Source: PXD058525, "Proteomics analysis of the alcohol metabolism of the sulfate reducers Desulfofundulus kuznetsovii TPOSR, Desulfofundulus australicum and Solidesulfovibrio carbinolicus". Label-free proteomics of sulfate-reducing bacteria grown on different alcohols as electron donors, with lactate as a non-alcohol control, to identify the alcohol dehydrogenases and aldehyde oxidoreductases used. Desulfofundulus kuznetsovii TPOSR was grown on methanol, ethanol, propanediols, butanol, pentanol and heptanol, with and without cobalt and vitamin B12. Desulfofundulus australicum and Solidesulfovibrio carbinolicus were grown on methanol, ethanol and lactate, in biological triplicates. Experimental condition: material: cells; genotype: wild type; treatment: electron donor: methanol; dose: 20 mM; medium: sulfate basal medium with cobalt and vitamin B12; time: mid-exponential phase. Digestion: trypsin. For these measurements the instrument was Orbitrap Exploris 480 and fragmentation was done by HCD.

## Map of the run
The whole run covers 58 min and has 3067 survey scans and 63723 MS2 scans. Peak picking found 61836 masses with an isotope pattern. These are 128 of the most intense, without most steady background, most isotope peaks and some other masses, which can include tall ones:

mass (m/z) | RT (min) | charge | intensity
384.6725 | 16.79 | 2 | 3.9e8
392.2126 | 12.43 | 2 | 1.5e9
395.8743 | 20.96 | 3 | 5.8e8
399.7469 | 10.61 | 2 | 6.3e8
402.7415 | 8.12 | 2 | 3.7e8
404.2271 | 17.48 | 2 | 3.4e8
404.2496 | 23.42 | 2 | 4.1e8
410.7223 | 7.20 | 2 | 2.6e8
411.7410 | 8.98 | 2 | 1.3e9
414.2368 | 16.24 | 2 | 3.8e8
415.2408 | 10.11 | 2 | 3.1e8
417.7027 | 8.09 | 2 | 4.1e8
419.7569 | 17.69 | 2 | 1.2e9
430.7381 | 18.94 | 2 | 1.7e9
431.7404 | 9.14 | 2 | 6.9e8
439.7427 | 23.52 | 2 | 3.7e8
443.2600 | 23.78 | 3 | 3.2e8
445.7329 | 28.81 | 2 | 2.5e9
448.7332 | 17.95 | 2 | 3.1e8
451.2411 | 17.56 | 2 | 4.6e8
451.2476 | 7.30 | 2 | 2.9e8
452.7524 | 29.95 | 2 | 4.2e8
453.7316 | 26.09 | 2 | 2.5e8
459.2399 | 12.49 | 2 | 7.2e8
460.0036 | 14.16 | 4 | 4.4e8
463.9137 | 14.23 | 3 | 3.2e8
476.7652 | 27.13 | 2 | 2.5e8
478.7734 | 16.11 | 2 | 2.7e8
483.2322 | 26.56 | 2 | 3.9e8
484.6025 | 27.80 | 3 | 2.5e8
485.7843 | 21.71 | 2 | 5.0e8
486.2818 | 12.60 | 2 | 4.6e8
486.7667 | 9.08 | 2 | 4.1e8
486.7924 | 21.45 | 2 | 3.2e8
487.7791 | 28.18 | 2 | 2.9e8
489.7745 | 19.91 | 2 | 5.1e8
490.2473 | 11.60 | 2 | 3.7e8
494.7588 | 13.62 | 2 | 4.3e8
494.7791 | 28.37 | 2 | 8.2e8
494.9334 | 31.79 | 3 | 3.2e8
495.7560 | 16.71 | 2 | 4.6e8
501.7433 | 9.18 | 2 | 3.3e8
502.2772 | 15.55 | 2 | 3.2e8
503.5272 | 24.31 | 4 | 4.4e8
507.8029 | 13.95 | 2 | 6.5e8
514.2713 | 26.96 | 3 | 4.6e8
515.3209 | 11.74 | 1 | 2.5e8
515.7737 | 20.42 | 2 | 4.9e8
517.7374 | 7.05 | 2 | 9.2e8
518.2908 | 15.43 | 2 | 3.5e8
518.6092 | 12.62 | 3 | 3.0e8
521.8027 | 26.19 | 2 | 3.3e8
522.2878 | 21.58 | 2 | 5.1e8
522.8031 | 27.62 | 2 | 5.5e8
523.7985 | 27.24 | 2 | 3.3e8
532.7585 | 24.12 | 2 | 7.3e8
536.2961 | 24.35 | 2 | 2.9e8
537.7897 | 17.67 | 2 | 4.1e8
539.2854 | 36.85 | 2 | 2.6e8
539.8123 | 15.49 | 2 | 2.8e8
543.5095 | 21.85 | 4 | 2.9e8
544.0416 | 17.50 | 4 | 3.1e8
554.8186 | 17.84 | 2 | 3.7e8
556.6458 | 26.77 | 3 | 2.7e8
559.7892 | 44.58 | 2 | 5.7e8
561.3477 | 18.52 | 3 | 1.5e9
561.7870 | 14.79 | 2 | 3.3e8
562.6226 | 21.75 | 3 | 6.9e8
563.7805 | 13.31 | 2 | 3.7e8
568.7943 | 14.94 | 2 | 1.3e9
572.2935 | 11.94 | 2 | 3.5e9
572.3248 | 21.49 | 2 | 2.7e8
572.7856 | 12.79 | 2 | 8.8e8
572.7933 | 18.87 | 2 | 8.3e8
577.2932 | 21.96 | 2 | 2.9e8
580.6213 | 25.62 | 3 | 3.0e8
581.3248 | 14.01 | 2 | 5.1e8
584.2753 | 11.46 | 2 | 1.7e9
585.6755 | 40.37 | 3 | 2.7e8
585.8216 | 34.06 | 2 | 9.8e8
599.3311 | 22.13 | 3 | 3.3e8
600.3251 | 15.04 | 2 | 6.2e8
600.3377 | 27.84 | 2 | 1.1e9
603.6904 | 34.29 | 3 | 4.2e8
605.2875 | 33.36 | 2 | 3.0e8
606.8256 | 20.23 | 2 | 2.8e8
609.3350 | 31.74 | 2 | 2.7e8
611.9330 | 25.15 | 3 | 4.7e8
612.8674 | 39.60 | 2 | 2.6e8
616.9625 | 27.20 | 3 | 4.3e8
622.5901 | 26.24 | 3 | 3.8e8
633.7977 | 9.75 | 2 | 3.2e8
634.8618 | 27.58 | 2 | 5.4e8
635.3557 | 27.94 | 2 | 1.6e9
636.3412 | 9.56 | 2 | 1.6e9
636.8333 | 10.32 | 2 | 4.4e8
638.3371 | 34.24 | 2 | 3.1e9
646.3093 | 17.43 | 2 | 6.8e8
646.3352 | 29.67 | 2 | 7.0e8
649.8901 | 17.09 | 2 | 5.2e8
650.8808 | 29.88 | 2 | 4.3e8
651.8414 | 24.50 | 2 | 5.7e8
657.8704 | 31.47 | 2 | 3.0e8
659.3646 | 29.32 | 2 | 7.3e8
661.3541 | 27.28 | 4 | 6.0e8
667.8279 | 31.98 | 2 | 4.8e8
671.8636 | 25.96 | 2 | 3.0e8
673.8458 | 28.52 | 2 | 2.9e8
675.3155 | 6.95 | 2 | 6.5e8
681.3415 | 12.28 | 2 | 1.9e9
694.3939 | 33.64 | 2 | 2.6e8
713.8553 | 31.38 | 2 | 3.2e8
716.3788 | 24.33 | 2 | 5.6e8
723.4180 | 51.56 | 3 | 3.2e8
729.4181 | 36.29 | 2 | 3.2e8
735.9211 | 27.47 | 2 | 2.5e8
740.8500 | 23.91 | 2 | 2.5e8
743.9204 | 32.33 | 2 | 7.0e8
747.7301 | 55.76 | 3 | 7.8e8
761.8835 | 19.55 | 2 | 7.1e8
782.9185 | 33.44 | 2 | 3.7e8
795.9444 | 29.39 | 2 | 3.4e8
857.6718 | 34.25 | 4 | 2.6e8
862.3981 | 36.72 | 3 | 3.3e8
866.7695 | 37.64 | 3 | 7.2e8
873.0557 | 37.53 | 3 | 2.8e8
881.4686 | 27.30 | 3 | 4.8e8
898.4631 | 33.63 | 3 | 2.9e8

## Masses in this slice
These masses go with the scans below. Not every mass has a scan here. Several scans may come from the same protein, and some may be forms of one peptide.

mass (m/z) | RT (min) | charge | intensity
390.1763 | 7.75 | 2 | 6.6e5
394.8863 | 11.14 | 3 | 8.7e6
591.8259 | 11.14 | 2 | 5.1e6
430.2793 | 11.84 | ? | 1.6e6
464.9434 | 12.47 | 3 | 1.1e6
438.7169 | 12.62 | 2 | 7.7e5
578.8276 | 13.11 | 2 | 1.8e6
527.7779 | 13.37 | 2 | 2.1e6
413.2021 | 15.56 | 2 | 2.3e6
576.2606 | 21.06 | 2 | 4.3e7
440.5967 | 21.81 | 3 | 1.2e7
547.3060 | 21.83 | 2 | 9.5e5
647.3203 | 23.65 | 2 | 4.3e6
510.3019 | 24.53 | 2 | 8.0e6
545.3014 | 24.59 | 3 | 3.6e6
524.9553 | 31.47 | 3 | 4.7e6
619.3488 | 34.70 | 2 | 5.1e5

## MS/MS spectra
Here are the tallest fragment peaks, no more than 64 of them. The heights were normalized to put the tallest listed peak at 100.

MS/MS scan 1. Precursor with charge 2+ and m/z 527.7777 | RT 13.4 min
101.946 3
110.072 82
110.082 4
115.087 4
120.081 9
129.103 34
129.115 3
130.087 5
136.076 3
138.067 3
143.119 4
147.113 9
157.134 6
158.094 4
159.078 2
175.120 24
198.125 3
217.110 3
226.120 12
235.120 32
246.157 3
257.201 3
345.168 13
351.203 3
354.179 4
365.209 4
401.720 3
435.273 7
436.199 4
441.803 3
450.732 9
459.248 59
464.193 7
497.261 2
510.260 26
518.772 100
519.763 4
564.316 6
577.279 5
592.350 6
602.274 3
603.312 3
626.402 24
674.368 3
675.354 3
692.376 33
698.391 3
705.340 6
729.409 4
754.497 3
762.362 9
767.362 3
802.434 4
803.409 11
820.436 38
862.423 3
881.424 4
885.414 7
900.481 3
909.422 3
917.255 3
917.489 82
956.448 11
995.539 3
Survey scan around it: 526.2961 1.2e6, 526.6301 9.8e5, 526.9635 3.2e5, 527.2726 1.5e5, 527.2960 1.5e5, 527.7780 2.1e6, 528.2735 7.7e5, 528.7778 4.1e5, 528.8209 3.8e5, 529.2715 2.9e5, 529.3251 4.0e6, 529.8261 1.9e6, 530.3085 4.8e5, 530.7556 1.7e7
Suggested sequence: HPQQEFIR, 0.99
Protein: ATP-dependent Clp protease ATP-binding subunit ClpX (clpX, A0A4P6I2L7, Solidesulfovibrio carbinolicus)
Annotated peaks: y1 = 175.120; y3 = 435.273; y4 = 564.316; y5 = 692.376; y6 = 820.436; y7 = 917.489; y7²⁺ = 459.248; b2 = 235.120; y1-NH3 = 158.094; y5-H2O = 674.368; y5-NH3 = 675.354; y6-NH3 = 803.409; y6-H2O²⁺ = 401.720; y7-NH3²⁺ = 450.732; b2-H2O = 217.110; b3-H2O = 345.168; b5-H2O = 602.274; b7-H2O = 862.423; precursor-H2O²⁺ = 518.772; internal PQ-CO = 198.125; internal PQ = 226.120; internal PQQ = 354.179; imm. H = 110.072; imm. F = 120.081; imm. R = 129.115

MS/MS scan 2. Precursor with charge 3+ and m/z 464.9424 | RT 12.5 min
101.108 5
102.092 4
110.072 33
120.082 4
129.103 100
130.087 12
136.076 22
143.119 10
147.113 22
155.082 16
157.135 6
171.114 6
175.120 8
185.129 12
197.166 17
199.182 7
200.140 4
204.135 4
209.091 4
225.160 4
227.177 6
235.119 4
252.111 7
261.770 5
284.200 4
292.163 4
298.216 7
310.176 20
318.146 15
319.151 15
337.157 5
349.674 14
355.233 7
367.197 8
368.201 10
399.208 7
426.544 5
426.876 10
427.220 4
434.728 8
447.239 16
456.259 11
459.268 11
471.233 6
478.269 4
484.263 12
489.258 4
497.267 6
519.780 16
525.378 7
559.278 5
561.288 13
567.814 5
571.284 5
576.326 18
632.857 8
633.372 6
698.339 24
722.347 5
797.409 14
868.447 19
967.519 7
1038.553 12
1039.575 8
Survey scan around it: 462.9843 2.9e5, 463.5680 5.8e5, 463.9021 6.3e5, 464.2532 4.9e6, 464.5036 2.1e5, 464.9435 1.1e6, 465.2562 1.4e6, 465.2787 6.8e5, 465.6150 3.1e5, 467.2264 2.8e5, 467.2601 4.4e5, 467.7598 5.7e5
Suggested sequence: KILAVAVHNHYK, 0.99
Protein: ATP-dependent Clp protease ATP-binding subunit ClpX (clpX, A0A4P6I2L7, Solidesulfovibrio carbinolicus)
Annotated peaks: y1 = 147.113; y2 = 310.176; y3 = 447.239; y4 = 561.288; y5 = 698.339; y5²⁺ = 349.674; y6 = 797.409; y6²⁺ = 399.208; y7 = 868.447; y7²⁺ = 434.728; y8 = 967.519; y8²⁺ = 484.263; y9 = 1038.553; y9²⁺ = 519.780; y10²⁺ = 576.326; y11²⁺ = 632.857; b5 = 525.378; y1-H2O = 129.103; y1-NH3 = 130.087; y10-NH3²⁺ = 567.814; b2-NH3 = 225.160; a1 = 101.108; precursor-NH3³⁺ = 459.268; internal AV-CO = 143.119; internal LA-CO = 157.135; internal AV = 171.114; internal LA = 185.129; internal IL-CO = 199.182; internal IL = 227.177; internal HN = 252.111; internal LAV = 284.200; internal ILA = 298.216; internal LAVA = 355.233; imm. H = 110.072; imm. Y = 136.076

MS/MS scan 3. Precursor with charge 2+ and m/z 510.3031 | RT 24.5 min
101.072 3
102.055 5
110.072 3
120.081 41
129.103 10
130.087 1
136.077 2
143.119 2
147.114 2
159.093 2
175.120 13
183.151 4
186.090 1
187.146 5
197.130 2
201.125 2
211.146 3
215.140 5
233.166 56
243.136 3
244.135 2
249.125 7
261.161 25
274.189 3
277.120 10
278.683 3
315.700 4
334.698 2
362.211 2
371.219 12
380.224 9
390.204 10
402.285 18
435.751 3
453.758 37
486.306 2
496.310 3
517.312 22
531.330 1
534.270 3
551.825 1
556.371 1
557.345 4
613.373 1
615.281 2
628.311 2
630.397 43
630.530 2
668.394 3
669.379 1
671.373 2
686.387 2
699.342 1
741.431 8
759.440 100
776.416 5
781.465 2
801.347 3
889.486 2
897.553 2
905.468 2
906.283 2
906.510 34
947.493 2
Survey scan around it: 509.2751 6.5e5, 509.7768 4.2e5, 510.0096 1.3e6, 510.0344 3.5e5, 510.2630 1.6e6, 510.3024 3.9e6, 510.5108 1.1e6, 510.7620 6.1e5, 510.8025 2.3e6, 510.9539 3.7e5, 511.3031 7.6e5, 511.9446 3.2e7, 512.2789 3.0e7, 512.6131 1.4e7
Suggested sequence: LFELDKVR, 0.99
Protein: ATP-dependent Clp protease ATP-binding subunit ClpX (clpX, A0A4P6I2L7, Solidesulfovibrio carbinolicus)
Annotated peaks: y1 = 175.120; y2 = 274.189; y3 = 402.285; y4 = 517.312; y5 = 630.397; y5²⁺ = 315.700; y6 = 759.440; y6²⁺ = 380.224; y7 = 906.510; y7²⁺ = 453.758; b2 = 261.161; b3 = 390.204; y5-NH3 = 613.373; y6-H2O = 741.431; y6-H2O²⁺ = 371.219; y7-NH3 = 889.486; a2 = 233.166; a3 = 362.211; internal EL-CO = 215.140; internal EL = 243.136; internal FE-CO = 249.125; internal FE = 277.120; imm. E = 102.055; imm. F = 120.081

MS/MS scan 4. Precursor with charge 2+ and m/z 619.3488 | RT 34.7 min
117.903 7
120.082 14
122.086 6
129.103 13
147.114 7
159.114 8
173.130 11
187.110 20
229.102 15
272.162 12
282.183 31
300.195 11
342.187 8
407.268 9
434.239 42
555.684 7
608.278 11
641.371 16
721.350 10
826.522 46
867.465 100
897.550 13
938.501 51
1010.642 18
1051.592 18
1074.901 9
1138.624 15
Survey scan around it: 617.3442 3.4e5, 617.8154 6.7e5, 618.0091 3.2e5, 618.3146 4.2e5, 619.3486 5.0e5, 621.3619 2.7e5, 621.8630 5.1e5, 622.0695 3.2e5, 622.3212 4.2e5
Suggested sequence: VSIAPEAYFLK, 0.99
Protein: ABC transporter substrate-binding protein (C3Y92_12430, A0A4P6HMP0, Solidesulfovibrio carbinolicus)
Annotated peaks: y1 = 147.114; y3 = 407.268; y5 = 641.371; y7 = 867.465; y7²⁺ = 434.239; y8 = 938.501; y9 = 1051.592; y10 = 1138.624; b2 = 187.110; b3 = 300.195; y1-H2O = 129.103; b3-H2O = 282.183; a2 = 159.114; internal SIA = 272.162; internal PEAYF = 608.278; imm. F = 120.082

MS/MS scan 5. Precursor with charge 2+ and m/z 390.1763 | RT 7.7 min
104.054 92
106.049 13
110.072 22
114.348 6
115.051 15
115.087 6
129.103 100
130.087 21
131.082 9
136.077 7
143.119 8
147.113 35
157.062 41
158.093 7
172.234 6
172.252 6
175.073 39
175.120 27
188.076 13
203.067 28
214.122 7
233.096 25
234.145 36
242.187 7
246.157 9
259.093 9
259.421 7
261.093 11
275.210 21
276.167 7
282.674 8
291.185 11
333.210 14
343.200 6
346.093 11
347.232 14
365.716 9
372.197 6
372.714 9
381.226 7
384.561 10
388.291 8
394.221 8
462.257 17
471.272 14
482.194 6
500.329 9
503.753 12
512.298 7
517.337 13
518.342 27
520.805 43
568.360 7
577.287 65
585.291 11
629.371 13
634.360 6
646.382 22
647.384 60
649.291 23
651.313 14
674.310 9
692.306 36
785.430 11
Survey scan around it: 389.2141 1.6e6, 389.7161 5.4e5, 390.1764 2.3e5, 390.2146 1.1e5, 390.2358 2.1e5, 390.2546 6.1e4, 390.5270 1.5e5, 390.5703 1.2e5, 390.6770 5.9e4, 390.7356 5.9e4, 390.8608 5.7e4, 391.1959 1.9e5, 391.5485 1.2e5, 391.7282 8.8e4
Suggested sequence: SDDDLSK, 0.99
Protein: ATP-dependent Clp protease ATP-binding subunit ClpX (clpX, A0A4P6I2L7, Solidesulfovibrio carbinolicus)
Annotated peaks: y1 = 147.113; y2 = 234.145; y3 = 347.232; y4 = 462.257; y5 = 577.287; y6 = 692.306; b2 = 203.067; y1-H2O = 129.103; y1-NH3 = 130.087; y6-H2O = 674.310; a2 = 175.073

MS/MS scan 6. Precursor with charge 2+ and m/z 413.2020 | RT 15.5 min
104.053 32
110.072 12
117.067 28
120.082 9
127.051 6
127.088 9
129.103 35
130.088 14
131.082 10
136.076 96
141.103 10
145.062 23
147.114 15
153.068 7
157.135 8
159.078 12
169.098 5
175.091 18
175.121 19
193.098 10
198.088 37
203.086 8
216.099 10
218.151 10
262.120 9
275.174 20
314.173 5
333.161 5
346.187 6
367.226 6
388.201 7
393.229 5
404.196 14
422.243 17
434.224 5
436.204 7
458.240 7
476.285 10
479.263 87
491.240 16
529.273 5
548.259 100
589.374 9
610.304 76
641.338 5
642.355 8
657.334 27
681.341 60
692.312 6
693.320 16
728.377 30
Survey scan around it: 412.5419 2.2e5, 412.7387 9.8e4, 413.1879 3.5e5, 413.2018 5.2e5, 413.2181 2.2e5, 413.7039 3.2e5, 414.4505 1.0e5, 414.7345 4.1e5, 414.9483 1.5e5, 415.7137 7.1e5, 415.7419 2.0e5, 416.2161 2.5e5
Suggested sequence: GSAMGFGAK, 0.99
Protein: ATP-dependent Clp protease ATP-binding subunit ClpX (clpX, A0A4P6I2L7, Solidesulfovibrio carbinolicus)
Annotated peaks: y1 = 147.114; y2 = 218.151; y3 = 275.174; y4 = 422.243; y5 = 479.263; y6 = 610.304; y7 = 681.341; b2 = 145.062; b3 = 216.099; y1-H2O = 129.103; y1-NH3 = 130.088; b2-H2O = 127.051; b3-H2O = 198.088; a2 = 117.067; precursor-H2O²⁺ = 404.196; internal SA-CO = 131.082; internal SA = 159.078; internal AM-CO = 175.091; internal AM = 203.086; internal GFG = 262.120; imm. M = 104.053; imm. F = 120.082

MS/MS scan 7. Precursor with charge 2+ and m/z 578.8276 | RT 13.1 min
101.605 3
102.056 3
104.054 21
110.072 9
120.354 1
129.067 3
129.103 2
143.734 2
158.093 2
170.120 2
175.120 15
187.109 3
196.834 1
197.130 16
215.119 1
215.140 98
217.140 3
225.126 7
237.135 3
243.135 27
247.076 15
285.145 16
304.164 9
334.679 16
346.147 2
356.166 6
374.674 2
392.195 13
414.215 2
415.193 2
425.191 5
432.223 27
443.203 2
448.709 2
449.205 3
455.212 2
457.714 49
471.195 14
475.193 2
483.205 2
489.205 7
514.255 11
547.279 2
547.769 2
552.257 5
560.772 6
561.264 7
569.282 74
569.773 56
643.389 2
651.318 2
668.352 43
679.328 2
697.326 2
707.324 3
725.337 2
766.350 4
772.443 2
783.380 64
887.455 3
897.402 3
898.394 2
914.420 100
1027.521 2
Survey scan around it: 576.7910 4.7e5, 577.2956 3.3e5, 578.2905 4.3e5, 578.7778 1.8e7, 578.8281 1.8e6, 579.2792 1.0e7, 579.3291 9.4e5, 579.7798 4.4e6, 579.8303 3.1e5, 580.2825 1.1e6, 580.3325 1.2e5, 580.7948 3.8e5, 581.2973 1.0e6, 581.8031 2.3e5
Suggested sequence: not identified
Some peaks fit a peptide that may have been co-isolated: EIMDVHQER (2+, m/z 578.78): y1 = 175.120; b2 = 243.135; y2 = 304.164; y3 = 432.223; b4 = 489.205; y4 = 569.282; y5 = 668.352; y6 = 783.380; y7 = 914.420

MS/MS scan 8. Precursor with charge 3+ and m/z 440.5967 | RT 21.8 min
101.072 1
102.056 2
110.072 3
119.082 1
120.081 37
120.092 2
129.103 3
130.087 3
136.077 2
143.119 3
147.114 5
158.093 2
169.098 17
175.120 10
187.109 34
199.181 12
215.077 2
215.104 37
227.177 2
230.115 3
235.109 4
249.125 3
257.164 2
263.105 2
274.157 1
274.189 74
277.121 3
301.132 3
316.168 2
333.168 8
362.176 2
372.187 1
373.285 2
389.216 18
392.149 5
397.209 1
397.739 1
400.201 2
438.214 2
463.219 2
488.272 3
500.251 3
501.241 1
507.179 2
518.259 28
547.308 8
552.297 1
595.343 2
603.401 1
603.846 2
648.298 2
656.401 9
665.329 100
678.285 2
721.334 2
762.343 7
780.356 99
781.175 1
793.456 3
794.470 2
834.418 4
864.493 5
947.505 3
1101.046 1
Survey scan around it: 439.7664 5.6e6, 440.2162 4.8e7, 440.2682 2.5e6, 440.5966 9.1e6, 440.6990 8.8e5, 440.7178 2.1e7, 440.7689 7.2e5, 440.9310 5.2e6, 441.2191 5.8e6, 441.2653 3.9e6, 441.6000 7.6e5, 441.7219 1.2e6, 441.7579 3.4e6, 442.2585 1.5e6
Suggested sequence: LLTQAHPADLIK, 0.90
Protein: ATP-dependent Clp protease ATP-binding subunit ClpX (clpX, A0A4P6I2L7, Solidesulfovibrio carbinolicus)
Annotated peaks: y1 = 147.114; y3 = 373.285; y6 = 656.401; y7 = 793.456; y8 = 864.493; y10²⁺ = 547.308; y11²⁺ = 603.846; b2 = 227.177; b9 = 947.505; y1-H2O = 129.103; y1-NH3 = 130.087; y9-NH3²⁺ = 488.272; y11-NH3²⁺ = 595.343; a2 = 199.181; imm. Q = 101.072; imm. H = 110.072
Further peaks fit a co-eluting peptide: VDFEDVR (2+, m/z 440.22): y1 = 175.120; b2 = 215.104; y2 = 274.189; b3 = 362.176; y3 = 389.216; y4 = 518.259; y5 = 665.329; y6 = 780.356

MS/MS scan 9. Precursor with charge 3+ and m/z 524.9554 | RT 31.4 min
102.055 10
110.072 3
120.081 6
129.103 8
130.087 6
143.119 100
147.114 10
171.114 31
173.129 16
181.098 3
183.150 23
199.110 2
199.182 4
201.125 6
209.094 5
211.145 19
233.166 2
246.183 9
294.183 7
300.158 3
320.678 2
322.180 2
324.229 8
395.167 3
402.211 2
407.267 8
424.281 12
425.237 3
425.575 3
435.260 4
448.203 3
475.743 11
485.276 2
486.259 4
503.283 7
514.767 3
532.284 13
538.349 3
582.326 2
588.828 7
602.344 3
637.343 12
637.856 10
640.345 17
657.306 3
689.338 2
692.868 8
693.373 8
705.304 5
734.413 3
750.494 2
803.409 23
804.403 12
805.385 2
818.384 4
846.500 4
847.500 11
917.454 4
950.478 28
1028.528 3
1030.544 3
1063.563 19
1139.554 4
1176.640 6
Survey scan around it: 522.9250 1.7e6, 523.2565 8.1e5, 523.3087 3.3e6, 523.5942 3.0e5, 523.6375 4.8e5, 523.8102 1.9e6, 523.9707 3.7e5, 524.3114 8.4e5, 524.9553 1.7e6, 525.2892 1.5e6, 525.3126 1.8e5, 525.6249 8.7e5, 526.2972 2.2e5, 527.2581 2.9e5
Suggested sequence: GIEPLLFYHQEVK, 0.99
Protein: ATP-dependent Clp protease ATP-binding subunit ClpX (clpX, A0A4P6I2L7, Solidesulfovibrio carbinolicus)
Annotated peaks: y1 = 147.114; y2 = 246.183; y4 = 503.283; y5 = 640.345; y5²⁺ = 320.678; y6 = 803.409; y6²⁺ = 402.211; y7 = 950.478; y7²⁺ = 475.743; y8 = 1063.563; y8²⁺ = 532.284; y9 = 1176.640; y9²⁺ = 588.828; y10³⁺ = 425.237; b2 = 171.114; b3 = 300.158; y1-H2O = 129.103; y1-NH3 = 130.087; y4-H2O = 485.276; y4-NH3 = 486.259; y11-H2O²⁺ = 692.868; a2 = 143.119; internal PL-CO = 183.150; internal PL = 211.145; internal PLL = 324.229; internal HQE = 395.167; internal FYH = 448.203; imm. E = 102.055; imm. H = 110.072; imm. F = 120.081; y10³⁺ iso1 = 425.575; y11-H2O²⁺ iso1 = 693.373

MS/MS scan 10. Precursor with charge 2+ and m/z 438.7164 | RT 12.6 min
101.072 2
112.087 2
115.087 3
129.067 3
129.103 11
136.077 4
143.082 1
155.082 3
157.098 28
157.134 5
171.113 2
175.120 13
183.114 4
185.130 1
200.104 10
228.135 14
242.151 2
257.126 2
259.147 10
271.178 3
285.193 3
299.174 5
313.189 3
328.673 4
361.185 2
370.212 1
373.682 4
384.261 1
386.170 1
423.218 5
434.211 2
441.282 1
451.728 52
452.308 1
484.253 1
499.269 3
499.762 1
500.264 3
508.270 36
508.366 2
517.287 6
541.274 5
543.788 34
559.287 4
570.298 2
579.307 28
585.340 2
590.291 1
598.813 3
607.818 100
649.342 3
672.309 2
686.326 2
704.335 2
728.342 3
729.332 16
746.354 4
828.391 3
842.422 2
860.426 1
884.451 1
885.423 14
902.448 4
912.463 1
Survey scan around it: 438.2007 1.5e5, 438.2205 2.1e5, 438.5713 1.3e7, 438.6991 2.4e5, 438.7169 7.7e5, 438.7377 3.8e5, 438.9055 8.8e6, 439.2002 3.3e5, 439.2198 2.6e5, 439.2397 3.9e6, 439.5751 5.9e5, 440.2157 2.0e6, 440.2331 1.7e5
Suggested sequence: none found
Some peaks fit a peptide that may have been co-isolated: VGAAIGVGGDRGER (3+, m/z 438.57): b2 = 157.098; y1 = 175.120; b3 = 228.135; b4 = 299.174; y3 = 361.185; y4 = 517.287; y7 = 746.354; y9 = 902.448

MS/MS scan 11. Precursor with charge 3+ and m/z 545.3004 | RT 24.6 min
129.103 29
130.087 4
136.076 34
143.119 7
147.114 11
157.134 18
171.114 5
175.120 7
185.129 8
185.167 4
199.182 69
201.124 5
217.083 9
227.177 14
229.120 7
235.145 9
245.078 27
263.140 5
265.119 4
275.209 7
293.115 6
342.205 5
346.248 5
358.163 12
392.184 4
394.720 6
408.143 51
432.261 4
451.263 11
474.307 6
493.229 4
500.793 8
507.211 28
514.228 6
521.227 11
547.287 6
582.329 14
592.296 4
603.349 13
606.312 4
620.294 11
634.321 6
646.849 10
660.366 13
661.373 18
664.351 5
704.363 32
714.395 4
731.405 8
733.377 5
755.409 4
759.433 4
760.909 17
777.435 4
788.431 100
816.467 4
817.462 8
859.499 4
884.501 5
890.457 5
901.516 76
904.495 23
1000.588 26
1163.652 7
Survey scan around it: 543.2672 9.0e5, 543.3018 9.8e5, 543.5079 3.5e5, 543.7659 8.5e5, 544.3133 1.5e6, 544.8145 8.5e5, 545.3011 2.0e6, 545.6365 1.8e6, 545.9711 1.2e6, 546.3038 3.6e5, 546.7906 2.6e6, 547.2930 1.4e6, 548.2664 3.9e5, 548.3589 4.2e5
Suggested sequence: LLDEYVIGQEQAKK, 0.99
Protein: ATP-dependent Clp protease ATP-binding subunit ClpX (clpX, A0A4P6I2L7, Solidesulfovibrio carbinolicus)
Annotated peaks: y1 = 147.114; y2 = 275.209; y3 = 346.248; y4 = 474.307; y5 = 603.349; y6 = 731.405; y7 = 788.431; y7²⁺ = 394.720; y8 = 901.516; y8²⁺ = 451.263; y9 = 1000.588; y9²⁺ = 500.793; y10 = 1163.652; y10²⁺ = 582.329; y11²⁺ = 646.849; y12²⁺ = 704.363; y13²⁺ = 760.909; b2 = 227.177; b3 = 342.205; b5 = 634.321; b6 = 733.377; y1-H2O = 129.103; y1-NH3 = 130.087; a2 = 199.182; internal IG-CO = 143.119; internal IG = 171.114; internal LD-CO = 201.124; internal DE-CO = 217.083; internal LD = 229.120; internal YV-CO = 235.145; internal DE = 245.078; internal YV = 263.140; internal EY-CO = 265.119; internal EY = 293.115; internal LDE = 358.163; internal EYV = 392.184; internal DEY = 408.143; internal DEYV = 507.211; internal LDEY = 521.227; imm. Y = 136.076

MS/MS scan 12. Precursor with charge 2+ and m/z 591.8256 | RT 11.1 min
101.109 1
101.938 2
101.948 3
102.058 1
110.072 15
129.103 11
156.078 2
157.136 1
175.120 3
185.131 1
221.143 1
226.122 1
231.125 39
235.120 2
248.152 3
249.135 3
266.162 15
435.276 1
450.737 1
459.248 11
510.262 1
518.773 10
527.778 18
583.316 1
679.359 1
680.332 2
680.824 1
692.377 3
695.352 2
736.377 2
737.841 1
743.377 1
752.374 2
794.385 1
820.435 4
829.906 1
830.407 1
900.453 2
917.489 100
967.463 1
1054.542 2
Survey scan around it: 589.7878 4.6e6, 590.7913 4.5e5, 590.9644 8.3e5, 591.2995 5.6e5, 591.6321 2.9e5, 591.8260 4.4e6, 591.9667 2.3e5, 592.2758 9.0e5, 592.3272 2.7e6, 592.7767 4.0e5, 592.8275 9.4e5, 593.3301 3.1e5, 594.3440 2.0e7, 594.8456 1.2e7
Relative to scan 1, this peptide measures about 128.10 Da heavier. The peaks in common include that scan's y1, y3, y5, y6, y7 and y7²⁺.
Suggested sequence: KHPQQEFIR, 0.99
Protein: ATP-dependent Clp protease ATP-binding subunit ClpX (clpX, A0A4P6I2L7, Solidesulfovibrio carbinolicus)
Annotated peaks: y1 = 175.120; y3 = 435.276; y5 = 692.377; y6 = 820.435; y7 = 917.489; y7²⁺ = 459.248; y8 = 1054.542; y8²⁺ = 527.778; b2 = 266.162; y7-NH3²⁺ = 450.737; y8-H2O²⁺ = 518.773; b2-H2O = 248.152; b2-NH3 = 249.135; a1 = 101.109; precursor-NH3²⁺ = 583.316; internal PQ = 226.122; internal HP = 235.120; internal PQQEFI = 743.377; imm. H = 110.072

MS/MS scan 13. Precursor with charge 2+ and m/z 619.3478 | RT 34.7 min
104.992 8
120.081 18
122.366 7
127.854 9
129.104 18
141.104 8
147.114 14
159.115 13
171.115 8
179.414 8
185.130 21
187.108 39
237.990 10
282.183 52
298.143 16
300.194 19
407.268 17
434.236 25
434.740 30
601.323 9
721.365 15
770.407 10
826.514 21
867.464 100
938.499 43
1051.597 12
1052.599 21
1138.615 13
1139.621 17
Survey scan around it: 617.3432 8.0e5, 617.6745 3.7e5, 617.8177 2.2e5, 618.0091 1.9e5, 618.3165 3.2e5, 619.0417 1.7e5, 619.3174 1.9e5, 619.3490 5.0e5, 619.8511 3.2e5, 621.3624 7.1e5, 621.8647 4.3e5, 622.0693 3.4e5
The same precursor as scan 4 and at about the same time. Recurring here: that scan's b3, y1, y3, y7, y7²⁺, y8, y9 and y10.
Suggested sequence: VSIAPEAYFLK, 0.99
Protein: ABC transporter substrate-binding protein (C3Y92_12430, A0A4P6HMP0, Solidesulfovibrio carbinolicus)
Annotated peaks: y1 = 147.114; y3 = 407.268; y6 = 770.407; y7 = 867.464; y7²⁺ = 434.236; y8 = 938.499; y9 = 1051.597; y10 = 1138.615; b2 = 187.108; b3 = 300.194; y1-H2O = 129.104; b3-H2O = 282.183; a2 = 159.115; internal IA = 185.130; internal APE = 298.143; imm. F = 120.081; y10 iso1 = 1139.621

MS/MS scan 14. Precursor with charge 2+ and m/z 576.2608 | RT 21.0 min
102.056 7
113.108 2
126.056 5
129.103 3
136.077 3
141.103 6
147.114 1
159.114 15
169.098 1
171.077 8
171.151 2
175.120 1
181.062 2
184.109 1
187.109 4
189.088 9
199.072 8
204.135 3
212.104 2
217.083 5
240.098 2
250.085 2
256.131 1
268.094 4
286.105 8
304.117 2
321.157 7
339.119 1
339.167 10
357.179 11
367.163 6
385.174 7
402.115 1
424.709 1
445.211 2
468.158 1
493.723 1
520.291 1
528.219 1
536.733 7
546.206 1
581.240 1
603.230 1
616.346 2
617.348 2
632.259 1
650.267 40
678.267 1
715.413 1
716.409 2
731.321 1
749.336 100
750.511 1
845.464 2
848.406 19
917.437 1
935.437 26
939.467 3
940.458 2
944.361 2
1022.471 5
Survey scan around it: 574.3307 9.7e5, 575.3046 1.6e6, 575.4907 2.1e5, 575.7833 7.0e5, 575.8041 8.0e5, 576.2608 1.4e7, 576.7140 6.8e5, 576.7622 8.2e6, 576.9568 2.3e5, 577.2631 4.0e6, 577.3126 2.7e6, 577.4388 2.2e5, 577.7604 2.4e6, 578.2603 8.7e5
Suggested sequence: ESSVEETEGGK, 0.75
Annotated peaks: y1 = 147.114; y2 = 204.135; y7 = 749.336; y8 = 848.406; y8²⁺ = 424.709; y9 = 935.437; y10 = 1022.471; b2 = 217.083; b3 = 304.117; y1-H2O = 129.103; y2-NH3 = 187.109; y7-H2O = 731.321; b2-H2O = 199.072; b3-H2O = 286.105; b4-H2O = 385.174; a1 = 102.056; a2 = 189.088

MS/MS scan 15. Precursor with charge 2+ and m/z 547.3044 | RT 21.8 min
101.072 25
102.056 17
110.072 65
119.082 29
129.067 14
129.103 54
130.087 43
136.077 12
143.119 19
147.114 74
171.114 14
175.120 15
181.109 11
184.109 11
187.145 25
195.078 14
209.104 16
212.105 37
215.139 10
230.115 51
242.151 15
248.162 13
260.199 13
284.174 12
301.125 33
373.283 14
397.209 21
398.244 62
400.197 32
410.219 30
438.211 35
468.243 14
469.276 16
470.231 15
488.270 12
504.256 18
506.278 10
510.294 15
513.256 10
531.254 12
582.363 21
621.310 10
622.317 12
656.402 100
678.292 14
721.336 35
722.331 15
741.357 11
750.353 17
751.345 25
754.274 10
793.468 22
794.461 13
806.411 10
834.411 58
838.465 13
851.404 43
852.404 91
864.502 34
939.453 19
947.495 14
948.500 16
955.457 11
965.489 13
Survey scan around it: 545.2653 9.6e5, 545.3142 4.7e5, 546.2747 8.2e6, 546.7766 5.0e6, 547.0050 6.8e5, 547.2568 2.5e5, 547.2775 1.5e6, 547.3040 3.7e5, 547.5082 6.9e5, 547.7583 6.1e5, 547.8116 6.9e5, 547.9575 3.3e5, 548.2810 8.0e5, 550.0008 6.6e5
Relative to scan 8, the neutral mass is about 226.17 Da lighter. The two peak together, so the shorter may have broken off the longer in the ion source. Shared peaks include that scan's y1, y3, y6, y7 and y8. Moved by the same mass: scan 8's b9 to 721.336 (b7 here).
Suggested sequence: TQAHPADLIK, 0.99
Protein: ATP-dependent Clp protease ATP-binding subunit ClpX (clpX, A0A4P6I2L7, Solidesulfovibrio carbinolicus)
Annotated peaks: y1 = 147.114; y2 = 260.199; y3 = 373.283; y6 = 656.402; y7 = 793.468; y8 = 864.502; b2 = 230.115; b4 = 438.211; b7 = 721.336; b8 = 834.411; b9 = 947.495; y1-H2O = 129.103; y1-NH3 = 130.087; y9-NH3²⁺ = 488.270; b2-H2O = 212.105; a4 = 410.219; internal PADL = 397.209; internal PADLI = 510.294; imm. Q = 101.072; imm. H = 110.072; b9 iso1 = 948.500

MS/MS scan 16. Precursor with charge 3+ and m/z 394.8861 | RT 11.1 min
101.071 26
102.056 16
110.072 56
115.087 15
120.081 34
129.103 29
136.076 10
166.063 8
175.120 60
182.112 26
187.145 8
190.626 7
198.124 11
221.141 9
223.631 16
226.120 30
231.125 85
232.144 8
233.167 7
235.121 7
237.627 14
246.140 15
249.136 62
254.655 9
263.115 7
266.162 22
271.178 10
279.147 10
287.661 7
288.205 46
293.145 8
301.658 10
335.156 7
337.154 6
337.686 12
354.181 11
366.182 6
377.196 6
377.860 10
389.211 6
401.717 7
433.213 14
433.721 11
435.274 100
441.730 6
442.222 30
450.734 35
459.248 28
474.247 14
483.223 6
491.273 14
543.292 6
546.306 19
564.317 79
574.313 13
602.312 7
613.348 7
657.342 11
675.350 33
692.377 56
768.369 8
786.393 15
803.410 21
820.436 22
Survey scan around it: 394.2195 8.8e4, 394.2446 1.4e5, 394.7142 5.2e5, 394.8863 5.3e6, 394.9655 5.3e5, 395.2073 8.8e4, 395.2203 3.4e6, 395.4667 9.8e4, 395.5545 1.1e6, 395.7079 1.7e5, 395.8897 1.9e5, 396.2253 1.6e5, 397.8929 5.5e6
Same neutral mass as scan 12, at another charge and at about the same time. The peaks in common include that scan's b2, y1, y3, y5, y6 and y7²⁺.
Suggested sequence: KHPQQEFIR, 0.99
Protein: ATP-dependent Clp protease ATP-binding subunit ClpX (clpX, A0A4P6I2L7, Solidesulfovibrio carbinolicus)
Annotated peaks: y1 = 175.120; y2 = 288.205; y3 = 435.274; y4 = 564.317; y5 = 692.377; y6 = 820.436; y7²⁺ = 459.248; b2 = 266.162; b3²⁺ = 182.112; b4 = 491.273; b4²⁺ = 246.140; y2-NH3 = 271.178; y4-H2O = 546.306; y5-NH3 = 675.350; y5-H2O²⁺ = 337.686; y6-NH3 = 803.410; y6-H2O²⁺ = 401.717; y7-NH3²⁺ = 450.734; b2-NH3 = 249.136; b4-NH3 = 474.247; b4-NH3²⁺ = 237.627; b5-NH3 = 602.312; b5-NH3²⁺ = 301.658; b6-NH3²⁺ = 366.182; precursor-NH3³⁺ = 389.211; internal PQ-CO = 198.124; internal PQ = 226.120; internal HP = 235.121; internal PQQ = 354.181; internal PQQE = 483.223; imm. Q = 101.071; imm. E = 102.056; imm. H = 110.072; imm. F = 120.081

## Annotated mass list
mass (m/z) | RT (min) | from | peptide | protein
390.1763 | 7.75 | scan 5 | SDDDLSK | clpX
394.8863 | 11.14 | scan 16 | KHPQQEFIR | clpX
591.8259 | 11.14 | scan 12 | KHPQQEFIR | clpX
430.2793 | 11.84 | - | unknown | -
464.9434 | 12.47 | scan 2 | KILAVAVHNHYK | clpX
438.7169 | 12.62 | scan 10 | unknown | -
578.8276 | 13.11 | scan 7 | unknown | -
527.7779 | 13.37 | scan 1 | HPQQEFIR | clpX
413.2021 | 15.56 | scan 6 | GSAMGFGAK | clpX
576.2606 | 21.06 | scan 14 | ESSVEETEGGK (uncertain) | -
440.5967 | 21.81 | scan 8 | LLTQAHPADLIK | clpX
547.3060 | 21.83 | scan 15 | TQAHPADLIK | clpX
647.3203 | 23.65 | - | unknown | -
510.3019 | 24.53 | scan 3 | LFELDKVR | clpX
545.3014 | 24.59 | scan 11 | LLDEYVIGQEQAKK | clpX
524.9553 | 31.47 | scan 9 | GIEPLLFYHQEVK | clpX
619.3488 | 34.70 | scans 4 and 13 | VSIAPEAYFLK | ABC transporter substrate-binding protein (A0A4P6HMP0)

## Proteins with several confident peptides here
- Scans 1, 2, 3, 5, 6, 8, 9, 11, 12, 15 and 16: 10 peptides of ATP-dependent Clp protease ATP-binding subunit ClpX (clpX, A0A4P6I2L7, Solidesulfovibrio carbinolicus). These scans cover residues 70-94, 228-236, 263-271, 276-294, 337-344 and 403-415 of its 417 residues.